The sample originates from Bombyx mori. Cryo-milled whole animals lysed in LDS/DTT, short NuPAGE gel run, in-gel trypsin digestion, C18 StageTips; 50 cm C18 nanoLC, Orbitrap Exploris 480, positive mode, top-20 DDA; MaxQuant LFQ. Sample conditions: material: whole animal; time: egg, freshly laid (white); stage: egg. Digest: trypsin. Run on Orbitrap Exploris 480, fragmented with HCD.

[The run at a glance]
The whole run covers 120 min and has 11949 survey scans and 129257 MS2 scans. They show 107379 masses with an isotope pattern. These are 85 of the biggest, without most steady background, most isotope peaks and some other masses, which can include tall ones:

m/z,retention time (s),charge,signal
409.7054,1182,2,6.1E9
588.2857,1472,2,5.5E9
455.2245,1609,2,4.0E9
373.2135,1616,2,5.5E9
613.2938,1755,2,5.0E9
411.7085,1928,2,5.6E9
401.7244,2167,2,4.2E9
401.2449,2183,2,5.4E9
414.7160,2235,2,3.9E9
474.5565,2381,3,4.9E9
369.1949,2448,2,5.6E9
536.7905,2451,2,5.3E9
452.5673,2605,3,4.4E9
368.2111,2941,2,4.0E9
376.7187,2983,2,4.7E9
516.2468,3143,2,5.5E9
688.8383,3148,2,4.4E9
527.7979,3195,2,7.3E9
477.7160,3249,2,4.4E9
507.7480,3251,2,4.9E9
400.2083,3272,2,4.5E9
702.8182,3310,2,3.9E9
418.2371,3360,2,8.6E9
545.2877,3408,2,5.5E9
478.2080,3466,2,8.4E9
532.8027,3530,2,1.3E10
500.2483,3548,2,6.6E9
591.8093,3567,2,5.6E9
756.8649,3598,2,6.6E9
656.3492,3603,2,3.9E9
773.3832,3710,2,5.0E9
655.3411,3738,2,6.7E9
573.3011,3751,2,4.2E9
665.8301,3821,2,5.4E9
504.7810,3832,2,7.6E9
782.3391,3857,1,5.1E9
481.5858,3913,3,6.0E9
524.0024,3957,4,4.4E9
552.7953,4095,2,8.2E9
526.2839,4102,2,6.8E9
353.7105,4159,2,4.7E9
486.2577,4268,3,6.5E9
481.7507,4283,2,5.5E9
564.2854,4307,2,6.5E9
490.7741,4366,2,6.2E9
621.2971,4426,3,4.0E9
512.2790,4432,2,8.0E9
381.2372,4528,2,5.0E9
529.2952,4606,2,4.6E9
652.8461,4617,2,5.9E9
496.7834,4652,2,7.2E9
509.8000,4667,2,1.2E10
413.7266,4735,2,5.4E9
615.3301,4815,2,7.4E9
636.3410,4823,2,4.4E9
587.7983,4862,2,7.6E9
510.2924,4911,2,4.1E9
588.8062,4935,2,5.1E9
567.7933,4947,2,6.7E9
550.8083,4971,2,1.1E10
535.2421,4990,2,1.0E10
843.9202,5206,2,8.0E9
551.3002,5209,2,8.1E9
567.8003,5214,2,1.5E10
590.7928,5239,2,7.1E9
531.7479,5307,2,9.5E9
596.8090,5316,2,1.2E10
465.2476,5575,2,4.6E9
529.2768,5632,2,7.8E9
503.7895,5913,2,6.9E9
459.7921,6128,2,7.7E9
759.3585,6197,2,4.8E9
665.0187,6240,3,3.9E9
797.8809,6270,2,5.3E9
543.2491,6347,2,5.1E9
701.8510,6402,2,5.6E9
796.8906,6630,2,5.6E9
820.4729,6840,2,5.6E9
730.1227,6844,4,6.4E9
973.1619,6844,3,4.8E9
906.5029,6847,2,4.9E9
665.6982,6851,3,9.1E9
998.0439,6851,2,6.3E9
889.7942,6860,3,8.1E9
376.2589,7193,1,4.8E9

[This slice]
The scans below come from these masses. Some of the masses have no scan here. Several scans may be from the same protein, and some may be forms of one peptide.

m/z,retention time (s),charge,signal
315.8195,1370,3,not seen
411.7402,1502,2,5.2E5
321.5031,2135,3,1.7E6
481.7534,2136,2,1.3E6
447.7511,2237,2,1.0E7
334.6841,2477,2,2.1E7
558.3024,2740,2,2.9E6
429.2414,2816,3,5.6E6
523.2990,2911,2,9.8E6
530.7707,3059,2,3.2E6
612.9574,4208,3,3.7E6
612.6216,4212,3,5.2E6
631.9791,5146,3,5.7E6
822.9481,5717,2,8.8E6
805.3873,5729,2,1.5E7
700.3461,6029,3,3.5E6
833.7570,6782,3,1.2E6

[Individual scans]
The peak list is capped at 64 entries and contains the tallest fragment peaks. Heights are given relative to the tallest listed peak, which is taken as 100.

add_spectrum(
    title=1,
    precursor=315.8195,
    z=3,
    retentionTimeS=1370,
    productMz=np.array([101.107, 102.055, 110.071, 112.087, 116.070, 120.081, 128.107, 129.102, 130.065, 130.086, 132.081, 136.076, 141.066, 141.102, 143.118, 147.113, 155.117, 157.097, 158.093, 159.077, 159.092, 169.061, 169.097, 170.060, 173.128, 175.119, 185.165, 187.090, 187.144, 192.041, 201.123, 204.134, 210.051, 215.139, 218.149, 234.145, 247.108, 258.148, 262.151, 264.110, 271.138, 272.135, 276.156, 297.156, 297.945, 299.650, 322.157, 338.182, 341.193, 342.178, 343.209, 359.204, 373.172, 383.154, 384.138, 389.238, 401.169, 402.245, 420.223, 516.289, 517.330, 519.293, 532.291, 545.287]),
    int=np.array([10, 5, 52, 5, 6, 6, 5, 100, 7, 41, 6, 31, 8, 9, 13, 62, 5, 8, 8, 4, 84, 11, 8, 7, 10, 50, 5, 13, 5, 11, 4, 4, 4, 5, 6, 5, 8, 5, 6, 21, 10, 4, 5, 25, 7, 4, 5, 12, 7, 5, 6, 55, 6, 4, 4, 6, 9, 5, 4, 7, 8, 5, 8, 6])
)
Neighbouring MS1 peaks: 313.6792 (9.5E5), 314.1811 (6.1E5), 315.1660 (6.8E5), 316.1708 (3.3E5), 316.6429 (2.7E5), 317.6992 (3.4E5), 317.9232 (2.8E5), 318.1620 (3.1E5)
Ion assignments: none
Sequences that fit: no reliable match

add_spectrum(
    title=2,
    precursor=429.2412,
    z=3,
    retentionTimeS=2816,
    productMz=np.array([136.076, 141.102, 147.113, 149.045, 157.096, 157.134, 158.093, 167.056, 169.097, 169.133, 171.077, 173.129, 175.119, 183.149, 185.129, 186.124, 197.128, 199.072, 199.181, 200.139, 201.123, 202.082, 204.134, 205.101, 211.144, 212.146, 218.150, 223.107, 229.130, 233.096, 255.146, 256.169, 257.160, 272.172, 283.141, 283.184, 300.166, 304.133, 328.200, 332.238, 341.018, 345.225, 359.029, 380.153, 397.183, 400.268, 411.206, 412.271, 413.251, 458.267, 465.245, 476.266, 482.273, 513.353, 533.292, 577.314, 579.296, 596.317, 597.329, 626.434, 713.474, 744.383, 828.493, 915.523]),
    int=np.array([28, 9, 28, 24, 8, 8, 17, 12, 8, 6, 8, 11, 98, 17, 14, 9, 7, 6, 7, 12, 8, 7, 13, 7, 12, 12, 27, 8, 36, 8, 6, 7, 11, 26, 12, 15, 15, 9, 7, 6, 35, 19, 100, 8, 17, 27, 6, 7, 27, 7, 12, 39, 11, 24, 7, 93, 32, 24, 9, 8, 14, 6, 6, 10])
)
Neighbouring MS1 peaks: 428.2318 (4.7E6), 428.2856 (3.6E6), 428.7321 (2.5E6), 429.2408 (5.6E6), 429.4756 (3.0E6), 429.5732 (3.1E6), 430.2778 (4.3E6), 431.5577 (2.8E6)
Ion assignments:
175.119  y1
272.172  y2
400.268  y3
513.353  y4
626.434  y5
713.474  y6
828.493  y7
915.523  y8
458.267  y8^2
158.093  y1-NH3
255.146  y2-NH3
Sequences that fit:
  IQESDSLIKPR (confidence 99%)
Probably mixed in: KAPANNITMAVR, charge 3, m/z 429.24; its peaks: b2 200.139, y3 345.225, y4 476.266, b5 482.273, y5 577.314, b6 596.317

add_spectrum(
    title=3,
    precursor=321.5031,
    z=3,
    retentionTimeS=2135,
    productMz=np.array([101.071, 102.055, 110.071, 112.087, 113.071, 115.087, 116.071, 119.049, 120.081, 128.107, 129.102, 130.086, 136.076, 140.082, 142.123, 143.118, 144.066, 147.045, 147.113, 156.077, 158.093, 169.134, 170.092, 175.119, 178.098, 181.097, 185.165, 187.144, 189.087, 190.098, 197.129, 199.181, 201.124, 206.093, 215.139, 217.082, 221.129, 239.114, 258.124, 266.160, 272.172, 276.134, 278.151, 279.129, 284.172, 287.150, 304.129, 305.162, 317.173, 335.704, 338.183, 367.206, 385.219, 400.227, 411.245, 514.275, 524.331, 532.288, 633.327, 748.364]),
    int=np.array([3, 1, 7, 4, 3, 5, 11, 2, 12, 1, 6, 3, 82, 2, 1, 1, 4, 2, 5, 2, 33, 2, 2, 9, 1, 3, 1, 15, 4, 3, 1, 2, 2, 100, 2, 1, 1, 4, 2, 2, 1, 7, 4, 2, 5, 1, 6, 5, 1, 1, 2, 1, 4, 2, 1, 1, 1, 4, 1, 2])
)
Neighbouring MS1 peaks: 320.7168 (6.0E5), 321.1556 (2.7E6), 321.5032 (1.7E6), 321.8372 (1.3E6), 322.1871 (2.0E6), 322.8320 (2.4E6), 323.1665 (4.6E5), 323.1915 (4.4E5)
Ion assignments:
147.113  y1
284.172  y2
385.219  y3
532.288  y4
317.173  y5^2
748.364  y6
215.139  b2
129.102  y1-H2O
130.086  y1-NH3
266.160  y2-H2O
367.206  y3-H2O
514.275  y4-H2O
197.129  b2-H2O
187.144  a2
110.071  imm(H)
120.081  imm(F)
Sequences that fit:
  TIDTFTHK (confidence 99%)

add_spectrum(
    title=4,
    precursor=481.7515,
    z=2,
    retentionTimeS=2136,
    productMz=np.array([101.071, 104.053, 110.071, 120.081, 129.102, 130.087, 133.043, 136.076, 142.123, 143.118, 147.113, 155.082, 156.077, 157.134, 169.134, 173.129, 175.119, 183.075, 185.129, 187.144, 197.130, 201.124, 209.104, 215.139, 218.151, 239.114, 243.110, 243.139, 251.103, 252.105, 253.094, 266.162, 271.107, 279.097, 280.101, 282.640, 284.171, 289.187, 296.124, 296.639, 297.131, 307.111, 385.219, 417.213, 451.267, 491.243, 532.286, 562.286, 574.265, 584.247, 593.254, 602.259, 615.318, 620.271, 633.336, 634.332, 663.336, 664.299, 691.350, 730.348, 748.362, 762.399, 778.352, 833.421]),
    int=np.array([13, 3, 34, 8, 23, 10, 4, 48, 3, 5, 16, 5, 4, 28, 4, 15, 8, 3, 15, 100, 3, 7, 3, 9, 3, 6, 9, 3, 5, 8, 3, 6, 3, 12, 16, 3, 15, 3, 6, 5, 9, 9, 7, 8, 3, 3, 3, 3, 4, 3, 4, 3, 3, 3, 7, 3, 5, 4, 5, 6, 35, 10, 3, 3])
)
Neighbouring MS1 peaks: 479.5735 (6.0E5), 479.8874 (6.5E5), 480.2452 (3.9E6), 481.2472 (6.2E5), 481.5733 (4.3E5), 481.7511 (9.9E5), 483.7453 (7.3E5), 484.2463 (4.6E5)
The same neutral mass as scan 3, at another charge and at about the same time. The peaks in common include that scan's b2, y1, y2, y3, y4 and y6.
Ion assignments:
147.113  y1
284.171  y2
385.219  y3
532.286  y4
633.336  y5
748.362  y6
215.139  b2
129.102  y1-H2O
130.087  y1-NH3
266.162  y2-H2O
615.318  y5-H2O
730.348  y6-H2O
197.130  b2-H2O
187.144  a2
239.114  TH internal
110.071  imm(H)
120.081  imm(F)
Sequences that fit:
  TIDTFTHK (confidence 99%)

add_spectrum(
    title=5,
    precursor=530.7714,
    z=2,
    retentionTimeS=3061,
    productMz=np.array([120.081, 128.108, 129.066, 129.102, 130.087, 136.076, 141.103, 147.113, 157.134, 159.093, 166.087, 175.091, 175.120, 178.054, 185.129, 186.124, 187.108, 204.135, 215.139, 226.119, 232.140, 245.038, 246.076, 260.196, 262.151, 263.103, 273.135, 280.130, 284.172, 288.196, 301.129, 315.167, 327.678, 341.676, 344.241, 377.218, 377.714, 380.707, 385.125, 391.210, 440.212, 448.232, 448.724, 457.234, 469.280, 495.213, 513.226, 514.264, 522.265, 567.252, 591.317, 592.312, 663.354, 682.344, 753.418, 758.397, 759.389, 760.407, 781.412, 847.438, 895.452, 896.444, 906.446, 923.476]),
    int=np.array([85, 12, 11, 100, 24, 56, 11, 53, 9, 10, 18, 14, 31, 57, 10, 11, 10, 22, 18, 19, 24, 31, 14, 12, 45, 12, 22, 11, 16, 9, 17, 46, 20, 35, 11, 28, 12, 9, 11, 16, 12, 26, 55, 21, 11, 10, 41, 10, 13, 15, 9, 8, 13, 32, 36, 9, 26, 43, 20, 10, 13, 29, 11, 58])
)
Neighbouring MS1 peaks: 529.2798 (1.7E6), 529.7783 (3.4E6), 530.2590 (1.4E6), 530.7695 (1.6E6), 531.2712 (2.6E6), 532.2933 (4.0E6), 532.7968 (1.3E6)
Ion assignments:
166.087  y1
280.130  y2
760.407  y6
380.707  y6^2
923.476  y7
301.129  b2
457.234  b3
682.344  b5
341.676  b5^2
781.412  b6
391.210  b6^2
895.452  b7
448.232  b7^2
263.103  y2-NH3
906.446  y7-NH3
273.135  a2
753.418  a6
120.081  imm(F)
136.076  imm(Y)
Sequences that fit:
  HYRPQVNF (confidence 99%)

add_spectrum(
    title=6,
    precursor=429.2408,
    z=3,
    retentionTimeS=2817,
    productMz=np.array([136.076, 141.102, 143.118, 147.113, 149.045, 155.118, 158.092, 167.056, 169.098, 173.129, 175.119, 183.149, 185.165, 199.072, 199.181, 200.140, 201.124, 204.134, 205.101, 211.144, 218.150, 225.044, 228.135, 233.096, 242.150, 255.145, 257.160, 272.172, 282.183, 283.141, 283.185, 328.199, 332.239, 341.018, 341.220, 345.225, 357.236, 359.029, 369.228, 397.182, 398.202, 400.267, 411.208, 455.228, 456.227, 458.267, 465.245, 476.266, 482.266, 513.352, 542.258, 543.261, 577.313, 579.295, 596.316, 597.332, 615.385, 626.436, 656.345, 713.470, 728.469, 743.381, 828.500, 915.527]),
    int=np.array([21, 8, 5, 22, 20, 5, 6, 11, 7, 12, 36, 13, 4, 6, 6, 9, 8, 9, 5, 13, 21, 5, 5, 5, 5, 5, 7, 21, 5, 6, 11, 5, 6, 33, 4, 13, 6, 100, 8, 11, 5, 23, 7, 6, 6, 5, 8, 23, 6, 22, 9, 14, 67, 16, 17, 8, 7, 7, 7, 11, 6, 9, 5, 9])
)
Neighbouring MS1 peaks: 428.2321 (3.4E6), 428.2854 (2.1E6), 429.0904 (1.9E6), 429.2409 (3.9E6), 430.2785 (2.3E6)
Same precursor as scan 2 and at about the same time. Shared peaks include that scan's y2, y3, y4, y5, y6, y7, y8 and y8^2.
Ion assignments:
175.119  y1
272.172  y2
400.267  y3
513.352  y4
626.436  y5
713.470  y6
357.236  y6^2
828.500  y7
915.527  y8
458.267  y8^2
242.150  b2
158.092  y1-NH3
255.145  y2-NH3
Sequences that fit:
  IQESDSLIKPR (confidence 99%)
Probably mixed in: KAPANNITMAVR, charge 3, m/z 429.24; its peaks: b2 200.140, y3 345.225, y4 476.266, y5 577.313, b6 596.316

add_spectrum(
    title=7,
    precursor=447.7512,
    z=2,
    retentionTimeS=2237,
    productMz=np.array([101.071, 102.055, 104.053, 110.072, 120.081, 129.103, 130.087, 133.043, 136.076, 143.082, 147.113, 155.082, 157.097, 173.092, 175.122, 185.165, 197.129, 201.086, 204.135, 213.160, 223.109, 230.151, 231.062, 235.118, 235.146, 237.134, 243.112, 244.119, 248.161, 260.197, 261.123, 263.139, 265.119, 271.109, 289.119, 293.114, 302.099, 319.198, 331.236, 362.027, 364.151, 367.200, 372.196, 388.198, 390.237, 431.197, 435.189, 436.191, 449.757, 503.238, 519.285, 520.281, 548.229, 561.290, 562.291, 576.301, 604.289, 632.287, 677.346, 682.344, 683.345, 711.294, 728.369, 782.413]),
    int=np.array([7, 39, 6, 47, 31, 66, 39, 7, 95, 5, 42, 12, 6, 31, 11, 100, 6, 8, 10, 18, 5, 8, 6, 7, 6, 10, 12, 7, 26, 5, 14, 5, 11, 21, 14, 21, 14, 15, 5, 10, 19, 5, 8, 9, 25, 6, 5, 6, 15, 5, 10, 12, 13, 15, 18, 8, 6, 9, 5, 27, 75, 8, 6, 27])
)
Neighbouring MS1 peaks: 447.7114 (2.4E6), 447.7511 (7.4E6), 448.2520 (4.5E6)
Ion assignments:
147.113  y1
248.161  y2
319.198  y3
390.237  y4
682.344  y6
213.160  b2
576.301  b5
129.103  y1-H2O
130.087  y1-NH3
230.151  y2-H2O
185.165  a2
364.151  YEA internal
435.189  YEAA internal
102.055  imm(E)
136.076  imm(Y)
Sequences that fit:
  IVYEAATK (confidence 99%)

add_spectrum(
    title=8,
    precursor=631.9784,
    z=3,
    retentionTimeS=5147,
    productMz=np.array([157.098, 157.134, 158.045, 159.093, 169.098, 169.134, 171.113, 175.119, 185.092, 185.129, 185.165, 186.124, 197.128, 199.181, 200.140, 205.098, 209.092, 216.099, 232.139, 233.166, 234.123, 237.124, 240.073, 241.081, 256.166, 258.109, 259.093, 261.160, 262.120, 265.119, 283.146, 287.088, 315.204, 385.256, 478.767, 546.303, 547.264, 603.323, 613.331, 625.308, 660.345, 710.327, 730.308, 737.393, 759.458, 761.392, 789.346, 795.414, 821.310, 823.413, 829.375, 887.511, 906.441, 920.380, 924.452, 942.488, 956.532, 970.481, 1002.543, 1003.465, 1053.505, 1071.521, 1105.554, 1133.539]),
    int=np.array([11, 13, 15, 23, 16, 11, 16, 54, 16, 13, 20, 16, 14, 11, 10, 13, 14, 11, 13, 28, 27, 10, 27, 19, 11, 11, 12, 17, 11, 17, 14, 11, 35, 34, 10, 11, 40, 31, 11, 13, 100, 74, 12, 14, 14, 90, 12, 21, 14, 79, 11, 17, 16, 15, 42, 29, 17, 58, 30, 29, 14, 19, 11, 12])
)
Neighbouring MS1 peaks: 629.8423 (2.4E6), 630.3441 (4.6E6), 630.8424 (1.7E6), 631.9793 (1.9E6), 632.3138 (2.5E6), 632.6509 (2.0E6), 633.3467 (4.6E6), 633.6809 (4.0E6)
Ion assignments:
175.119  y1
232.139  y2
546.303  y5
603.323  y6
660.345  y7
761.392  y8
924.452  y9
1071.521  y10
547.264  b4
710.327  b5
823.413  b6
970.481  b7
1133.539  b8
906.441  y9-H2O
1053.505  y10-H2O
795.414  a6
942.488  a7
1105.554  a8
157.098  VG internal
216.099  TN internal
233.166  IF-CO internal
237.124  YT-CO internal
261.160  IF internal
265.119  YT internal
Sequences that fit:
  QRFDYIFYTGGTNVGR (confidence 99%)
Probably mixed in: NFDQQFVPLR, charge 2, m/z 632.32; its peaks: b2 262.120, y3 385.256, y6 759.458, y7 887.511, y8 1002.543

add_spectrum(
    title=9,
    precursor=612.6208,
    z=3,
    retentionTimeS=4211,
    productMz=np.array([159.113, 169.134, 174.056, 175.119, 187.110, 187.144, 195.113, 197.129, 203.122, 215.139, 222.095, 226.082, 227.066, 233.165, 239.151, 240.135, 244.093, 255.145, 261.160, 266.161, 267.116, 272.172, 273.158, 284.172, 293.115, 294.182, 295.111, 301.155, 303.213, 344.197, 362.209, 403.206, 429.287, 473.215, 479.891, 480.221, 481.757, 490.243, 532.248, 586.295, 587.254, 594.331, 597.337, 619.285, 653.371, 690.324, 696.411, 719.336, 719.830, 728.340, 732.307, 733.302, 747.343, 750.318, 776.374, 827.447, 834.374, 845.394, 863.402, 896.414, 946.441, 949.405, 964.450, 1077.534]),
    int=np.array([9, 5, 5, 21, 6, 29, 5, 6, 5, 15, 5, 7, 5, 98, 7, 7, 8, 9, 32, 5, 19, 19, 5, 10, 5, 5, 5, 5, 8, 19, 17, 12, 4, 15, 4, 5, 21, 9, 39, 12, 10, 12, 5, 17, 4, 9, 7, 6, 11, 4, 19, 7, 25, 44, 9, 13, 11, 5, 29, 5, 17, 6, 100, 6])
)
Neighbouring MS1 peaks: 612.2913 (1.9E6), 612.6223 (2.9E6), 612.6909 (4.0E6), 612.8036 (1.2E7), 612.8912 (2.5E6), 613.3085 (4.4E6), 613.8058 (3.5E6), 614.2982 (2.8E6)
Ion assignments:
284.172  y2
597.337  y5
696.411  y6
827.447  y7
295.111  b2
266.161  y2-H2O
267.116  a2
Sequences that fit:
  MYEENQNVMVEALHK via the M+1 peak (confidence 75%)

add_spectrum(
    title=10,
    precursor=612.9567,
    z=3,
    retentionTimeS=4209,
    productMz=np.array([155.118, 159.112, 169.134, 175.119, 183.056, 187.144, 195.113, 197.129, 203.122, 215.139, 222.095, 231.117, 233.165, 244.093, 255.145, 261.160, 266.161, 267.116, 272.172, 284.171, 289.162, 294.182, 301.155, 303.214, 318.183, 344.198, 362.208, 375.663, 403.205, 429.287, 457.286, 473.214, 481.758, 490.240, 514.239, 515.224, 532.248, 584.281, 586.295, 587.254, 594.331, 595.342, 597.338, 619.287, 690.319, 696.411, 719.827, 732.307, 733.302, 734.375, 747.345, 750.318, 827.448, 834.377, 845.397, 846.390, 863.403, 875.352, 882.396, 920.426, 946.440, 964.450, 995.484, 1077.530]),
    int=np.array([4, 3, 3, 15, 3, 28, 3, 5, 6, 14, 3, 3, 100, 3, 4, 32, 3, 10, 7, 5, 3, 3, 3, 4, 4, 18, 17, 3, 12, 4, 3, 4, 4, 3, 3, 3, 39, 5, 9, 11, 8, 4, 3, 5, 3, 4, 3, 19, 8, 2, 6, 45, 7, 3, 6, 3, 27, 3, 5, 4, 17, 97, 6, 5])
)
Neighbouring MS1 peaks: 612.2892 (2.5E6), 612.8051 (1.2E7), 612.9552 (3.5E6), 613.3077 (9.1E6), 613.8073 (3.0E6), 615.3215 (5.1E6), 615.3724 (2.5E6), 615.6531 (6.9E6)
Ion assignments:
284.171  y2
597.338  y5
696.411  y6
827.448  y7
266.161  y2-H2O
267.116  a2
Sequences that fit:
  MYEENQNVMVEALHK via the M+2 peak (confidence 60%)

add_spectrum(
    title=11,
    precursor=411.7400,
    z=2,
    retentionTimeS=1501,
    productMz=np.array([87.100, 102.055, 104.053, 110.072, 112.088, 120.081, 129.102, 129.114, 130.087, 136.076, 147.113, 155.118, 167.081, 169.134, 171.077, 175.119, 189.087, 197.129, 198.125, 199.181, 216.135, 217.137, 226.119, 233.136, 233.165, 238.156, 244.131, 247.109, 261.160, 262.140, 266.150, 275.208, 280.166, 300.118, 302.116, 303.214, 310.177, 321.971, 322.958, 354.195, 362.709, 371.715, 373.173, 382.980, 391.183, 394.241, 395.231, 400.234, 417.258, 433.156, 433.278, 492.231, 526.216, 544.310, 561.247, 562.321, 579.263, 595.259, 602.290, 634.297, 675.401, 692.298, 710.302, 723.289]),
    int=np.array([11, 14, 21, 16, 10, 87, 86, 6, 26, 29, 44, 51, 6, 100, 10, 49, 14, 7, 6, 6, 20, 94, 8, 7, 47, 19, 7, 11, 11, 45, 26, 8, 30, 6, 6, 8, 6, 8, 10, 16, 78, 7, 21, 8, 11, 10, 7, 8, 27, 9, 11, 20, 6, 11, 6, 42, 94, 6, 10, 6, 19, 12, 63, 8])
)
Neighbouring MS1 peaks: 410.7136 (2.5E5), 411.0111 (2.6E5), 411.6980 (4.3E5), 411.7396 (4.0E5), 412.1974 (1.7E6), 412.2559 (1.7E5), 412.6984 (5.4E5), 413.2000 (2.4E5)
Ion assignments:
147.113  y1
275.208  y2
433.278  y4
562.321  y5
675.401  y6
261.160  b2
129.102  y1-H2O
130.087  y1-NH3
544.310  y5-H2O
233.165  a2
102.055  imm(E)
120.081  imm(F)
Sequences that fit:
  FLEASKK (confidence 98%)

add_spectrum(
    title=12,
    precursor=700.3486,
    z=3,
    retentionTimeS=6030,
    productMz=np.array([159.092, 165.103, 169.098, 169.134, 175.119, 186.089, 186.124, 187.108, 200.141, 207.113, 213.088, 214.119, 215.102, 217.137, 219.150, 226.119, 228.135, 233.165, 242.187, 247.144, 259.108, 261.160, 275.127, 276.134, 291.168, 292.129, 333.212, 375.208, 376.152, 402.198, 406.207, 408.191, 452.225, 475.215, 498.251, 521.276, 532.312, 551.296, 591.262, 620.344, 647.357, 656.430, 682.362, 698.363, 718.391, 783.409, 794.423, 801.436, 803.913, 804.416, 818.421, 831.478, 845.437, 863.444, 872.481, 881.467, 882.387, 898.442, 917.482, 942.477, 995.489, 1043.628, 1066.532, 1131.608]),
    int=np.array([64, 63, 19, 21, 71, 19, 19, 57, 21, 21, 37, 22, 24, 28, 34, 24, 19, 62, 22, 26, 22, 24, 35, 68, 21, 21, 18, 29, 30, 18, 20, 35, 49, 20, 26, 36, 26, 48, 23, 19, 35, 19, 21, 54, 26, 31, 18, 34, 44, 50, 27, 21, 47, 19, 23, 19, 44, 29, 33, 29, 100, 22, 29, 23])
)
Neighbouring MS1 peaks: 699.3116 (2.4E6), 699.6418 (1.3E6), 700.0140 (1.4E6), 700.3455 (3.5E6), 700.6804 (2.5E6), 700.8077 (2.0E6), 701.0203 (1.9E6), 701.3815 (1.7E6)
Ion assignments:
408.191  y3
521.276  y4
620.344  y5
783.409  y6
898.442  y7
995.489  y8
498.251  y8^2
1066.532  y9
261.160  b2
375.208  b3
233.165  a2
376.152  PDY internal
Sequences that fit:
  FINVGQTC[Carbamidomethyl]IAPDYVLC[Carbamidomethyl]TK (confidence 99%)

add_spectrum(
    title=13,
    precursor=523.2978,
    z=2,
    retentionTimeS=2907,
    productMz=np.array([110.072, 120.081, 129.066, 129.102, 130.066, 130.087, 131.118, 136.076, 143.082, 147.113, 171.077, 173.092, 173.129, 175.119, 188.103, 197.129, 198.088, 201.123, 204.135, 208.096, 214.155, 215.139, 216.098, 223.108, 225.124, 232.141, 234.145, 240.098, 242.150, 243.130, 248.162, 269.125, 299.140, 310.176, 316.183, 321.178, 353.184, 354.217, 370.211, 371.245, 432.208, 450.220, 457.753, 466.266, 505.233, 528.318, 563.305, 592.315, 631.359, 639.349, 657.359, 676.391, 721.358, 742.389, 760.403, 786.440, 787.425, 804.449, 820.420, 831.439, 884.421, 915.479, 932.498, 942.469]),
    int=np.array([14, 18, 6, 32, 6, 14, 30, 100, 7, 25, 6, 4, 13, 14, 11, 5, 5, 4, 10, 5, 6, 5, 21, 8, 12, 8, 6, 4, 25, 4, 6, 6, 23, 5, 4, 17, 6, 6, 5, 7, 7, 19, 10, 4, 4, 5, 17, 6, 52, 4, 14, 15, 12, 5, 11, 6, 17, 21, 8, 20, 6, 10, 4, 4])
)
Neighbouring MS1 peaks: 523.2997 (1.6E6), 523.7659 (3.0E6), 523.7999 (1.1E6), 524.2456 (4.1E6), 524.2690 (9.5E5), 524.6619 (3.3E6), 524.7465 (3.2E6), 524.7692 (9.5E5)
Ion assignments:
147.113  y1
234.145  y2
321.178  y3
450.220  y4
563.305  y5
676.391  y6
804.449  y7
242.150  b2
370.211  b3
129.102  y1-H2O
130.087  y1-NH3
432.208  y4-H2O
786.440  y7-H2O
787.425  y7-NH3
915.479  y8-NH3
457.753  y8-H2O^2
225.124  b2-NH3
353.184  b3-NH3
466.266  b4-NH3
214.155  a2
Sequences that fit:
  LQQLIESSK (confidence 99%)

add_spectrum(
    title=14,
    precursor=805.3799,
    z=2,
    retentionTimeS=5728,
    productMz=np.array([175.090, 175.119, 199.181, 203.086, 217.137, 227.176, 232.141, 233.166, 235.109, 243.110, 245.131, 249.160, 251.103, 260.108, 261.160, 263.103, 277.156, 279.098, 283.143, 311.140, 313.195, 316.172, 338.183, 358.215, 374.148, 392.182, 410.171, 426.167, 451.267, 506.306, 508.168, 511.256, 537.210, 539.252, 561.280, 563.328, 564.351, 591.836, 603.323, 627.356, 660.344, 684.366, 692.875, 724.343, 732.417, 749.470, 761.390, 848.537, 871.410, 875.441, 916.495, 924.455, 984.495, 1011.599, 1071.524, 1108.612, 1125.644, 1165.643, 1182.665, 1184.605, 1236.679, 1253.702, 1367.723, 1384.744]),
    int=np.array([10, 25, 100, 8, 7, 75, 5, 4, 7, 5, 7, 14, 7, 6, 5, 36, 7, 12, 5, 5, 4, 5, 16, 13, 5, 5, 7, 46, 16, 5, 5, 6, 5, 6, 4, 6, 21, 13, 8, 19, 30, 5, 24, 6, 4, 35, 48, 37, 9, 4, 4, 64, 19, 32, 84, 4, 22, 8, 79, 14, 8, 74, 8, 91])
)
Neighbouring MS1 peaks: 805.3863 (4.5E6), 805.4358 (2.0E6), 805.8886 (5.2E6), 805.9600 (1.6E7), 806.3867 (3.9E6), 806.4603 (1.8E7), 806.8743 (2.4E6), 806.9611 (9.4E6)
Relative to scan 8, the neutral mass is about 284.17 Da lighter. The peaks in common include scan 8's y1, y2, y6, y7, y8, y9 and y10. Shifted by that mass: scan 8's b4 to 263.103 (b2 here), b5 to 426.167 (b3 here), b6 to 539.252 (b4 here).
Ion assignments:
175.119  y1
232.141  y2
603.323  y6
660.344  y7
761.390  y8
924.455  y9
1071.524  y10
1184.605  y11
263.103  b2
426.167  b3
539.252  b4
235.109  a2
511.256  a4
392.182  DYI internal
Sequences that fit:
  FDYIFYTGGTNVGR (confidence 90%)

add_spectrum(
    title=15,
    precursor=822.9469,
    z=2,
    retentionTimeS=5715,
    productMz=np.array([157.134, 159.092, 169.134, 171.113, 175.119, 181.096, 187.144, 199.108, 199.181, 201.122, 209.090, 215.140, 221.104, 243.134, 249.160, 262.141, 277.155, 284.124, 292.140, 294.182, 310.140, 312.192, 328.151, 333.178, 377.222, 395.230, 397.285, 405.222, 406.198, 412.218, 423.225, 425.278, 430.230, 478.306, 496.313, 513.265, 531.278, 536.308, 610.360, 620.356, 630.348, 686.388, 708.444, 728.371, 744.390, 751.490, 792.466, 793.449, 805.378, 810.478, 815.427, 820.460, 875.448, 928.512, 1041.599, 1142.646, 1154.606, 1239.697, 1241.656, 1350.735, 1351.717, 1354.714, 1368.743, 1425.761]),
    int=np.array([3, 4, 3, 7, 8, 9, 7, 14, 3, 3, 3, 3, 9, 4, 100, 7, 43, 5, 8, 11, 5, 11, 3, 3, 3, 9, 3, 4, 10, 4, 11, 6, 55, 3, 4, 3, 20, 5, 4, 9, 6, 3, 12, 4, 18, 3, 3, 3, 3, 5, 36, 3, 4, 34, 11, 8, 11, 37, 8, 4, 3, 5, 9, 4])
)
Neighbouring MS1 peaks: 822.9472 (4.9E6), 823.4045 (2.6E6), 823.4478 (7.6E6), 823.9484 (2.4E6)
Ion assignments:
262.141  y2
333.178  y3
430.230  y4
531.278  y5
630.348  y6
744.390  y7
815.427  y8
928.512  y9
1041.599  y10
1142.646  y11
1239.697  y12
620.356  y12^2
1368.743  y13
277.155  b2
406.198  b3
412.218  y4-H2O
513.265  y5-H2O
1350.735  y13-H2O
1351.717  y13-NH3
249.160  a2
171.113  PT-CO internal
181.096  PT-H2O internal
187.144  TI-CO internal
199.108  PT internal
201.122  VT internal
215.140  TI internal
243.134  IE internal
284.124  PAD internal
294.182  PTI-H2O internal
310.140  EPT-H2O internal
312.192  PTI internal
328.151  EPT internal
425.278  PTIL internal
496.313  PTILA internal
610.360  PTILAN internal
Sequences that fit:
  YIEPTILANVTPADK (confidence 99%)

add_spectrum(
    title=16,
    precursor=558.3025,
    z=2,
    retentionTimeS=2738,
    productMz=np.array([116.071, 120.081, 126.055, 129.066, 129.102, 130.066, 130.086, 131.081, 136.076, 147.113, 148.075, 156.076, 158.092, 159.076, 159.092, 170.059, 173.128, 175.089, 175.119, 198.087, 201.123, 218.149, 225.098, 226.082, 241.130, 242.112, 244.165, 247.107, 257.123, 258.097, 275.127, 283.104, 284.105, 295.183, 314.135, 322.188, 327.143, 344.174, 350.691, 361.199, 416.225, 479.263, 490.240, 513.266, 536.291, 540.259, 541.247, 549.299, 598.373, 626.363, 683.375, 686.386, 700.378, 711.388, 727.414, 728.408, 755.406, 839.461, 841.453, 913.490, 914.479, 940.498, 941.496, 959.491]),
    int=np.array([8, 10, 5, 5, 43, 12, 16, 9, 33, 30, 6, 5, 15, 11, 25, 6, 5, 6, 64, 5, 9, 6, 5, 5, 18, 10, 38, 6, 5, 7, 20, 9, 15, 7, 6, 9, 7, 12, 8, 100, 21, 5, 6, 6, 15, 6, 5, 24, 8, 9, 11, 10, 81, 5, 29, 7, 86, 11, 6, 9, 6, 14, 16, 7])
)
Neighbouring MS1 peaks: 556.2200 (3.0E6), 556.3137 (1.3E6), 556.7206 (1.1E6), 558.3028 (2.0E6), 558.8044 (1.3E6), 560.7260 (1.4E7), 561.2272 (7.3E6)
Ion assignments:
175.119  y1
361.199  y2
490.240  y3
700.378  y5
350.691  y5^2
479.263  y7^2
159.076  b2
416.225  b4
626.363  b6
755.406  b7
158.092  y1-NH3
344.174  y2-NH3
839.461  y6-NH3
940.498  y7-NH3
242.112  b3-H2O
131.081  a2
727.414  a7
549.299  parent-H2O^2
159.092  imm(W)
941.496  y7-NH3 iso1
Sequences that fit:
  GTTRPIEWR (confidence 99%)

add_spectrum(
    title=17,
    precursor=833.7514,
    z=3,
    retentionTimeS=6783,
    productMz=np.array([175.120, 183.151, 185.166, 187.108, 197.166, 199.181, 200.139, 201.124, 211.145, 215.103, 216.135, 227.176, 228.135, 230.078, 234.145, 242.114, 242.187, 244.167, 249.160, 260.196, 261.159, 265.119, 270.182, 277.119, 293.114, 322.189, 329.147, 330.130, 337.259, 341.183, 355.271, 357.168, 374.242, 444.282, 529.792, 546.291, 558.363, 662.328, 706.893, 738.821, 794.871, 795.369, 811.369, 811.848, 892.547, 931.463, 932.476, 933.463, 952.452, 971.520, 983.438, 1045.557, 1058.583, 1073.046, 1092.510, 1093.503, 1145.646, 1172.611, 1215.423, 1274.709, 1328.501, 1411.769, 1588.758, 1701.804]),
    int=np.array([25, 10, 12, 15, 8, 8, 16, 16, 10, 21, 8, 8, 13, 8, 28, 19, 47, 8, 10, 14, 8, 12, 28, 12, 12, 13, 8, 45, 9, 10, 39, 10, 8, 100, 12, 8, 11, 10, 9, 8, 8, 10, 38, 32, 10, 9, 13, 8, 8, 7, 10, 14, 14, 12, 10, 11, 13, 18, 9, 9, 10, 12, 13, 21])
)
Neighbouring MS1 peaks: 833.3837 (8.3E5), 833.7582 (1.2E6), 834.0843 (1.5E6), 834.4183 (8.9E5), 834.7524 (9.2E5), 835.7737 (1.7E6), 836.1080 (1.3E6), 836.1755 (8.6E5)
Ion assignments:
260.196  y2
1058.583  y9
529.792  y9^2
1172.611  y11
952.452  b8
242.187  y2-H2O
355.271  y3-H2O
249.160  a2
Sequences that fit:
  YLDNDAFIVFEGGPQETTELLK (confidence 60%)

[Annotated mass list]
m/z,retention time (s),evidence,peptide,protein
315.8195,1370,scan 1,unknown,-
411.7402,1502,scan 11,FLEASKK,Aldehyde dehydrogenase (Q2F5I9)
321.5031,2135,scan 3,TIDTFTHK,Aldehyde dehydrogenase (Q2F5I9)
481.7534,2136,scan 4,TIDTFTHK,Aldehyde dehydrogenase (Q2F5I9)
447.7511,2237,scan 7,IVYEAATK,Aldehyde dehydrogenase (Q2F5I9)
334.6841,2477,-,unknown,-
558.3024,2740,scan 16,GTTRPIEWR,Aldehyde dehydrogenase (Q2F5I9)
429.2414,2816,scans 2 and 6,IQESDSLIKPR,C2H2-type domain-containing protein (A0A8R2C6W9)
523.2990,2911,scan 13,LQQLIESSK,Aldehyde dehydrogenase (Q2F5I9)
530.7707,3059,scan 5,HYRPQVNF,C2H2-type domain-containing protein (A0A8R2C6W9)
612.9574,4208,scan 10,MYEENQNVMVEALHK via the M+2 peak (uncertain),"Aldehyde dehydrogenase (Q2F5I9), if the peptide is right"
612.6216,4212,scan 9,MYEENQNVMVEALHK via the M+1 peak (uncertain),"Aldehyde dehydrogenase (Q2F5I9), if the peptide is right"
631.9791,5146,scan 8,QRFDYIFYTGGTNVGR,Aldehyde dehydrogenase (Q2F5I9)
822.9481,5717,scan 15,YIEPTILANVTPADK,Aldehyde dehydrogenase (Q2F5I9)
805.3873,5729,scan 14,FDYIFYTGGTNVGR,Aldehyde dehydrogenase (Q2F5I9)
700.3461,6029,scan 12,FINVGQTC[Carbamidomethyl]IAPDYVLC[Carbamidomethyl]TK,Aldehyde dehydrogenase (Q2F5I9)
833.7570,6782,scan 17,YLDNDAFIVFEGGPQETTELLK (uncertain),"Aldehyde dehydrogenase (Q2F5I9), if the peptide is right"

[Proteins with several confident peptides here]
- Scans 2, 5 and 6: 2 peptides of C2H2-type domain-containing protein (100862770, A0A8R2C6W9). These scans cover residues 162-172 and 389-396 of its 396 residues.
- Scans 3, 4, 7, 8, 11, 12, 13, 14, 15 and 16: 9 peptides of Aldehyde dehydrogenase (692988, Q2F5I9). These scans cover residues 30-38, 191-214, 249-266, 272-278, 306-314, 329-343 and 432-439 of its 512 residues. Scans 9, 10 and 17 may belong here too.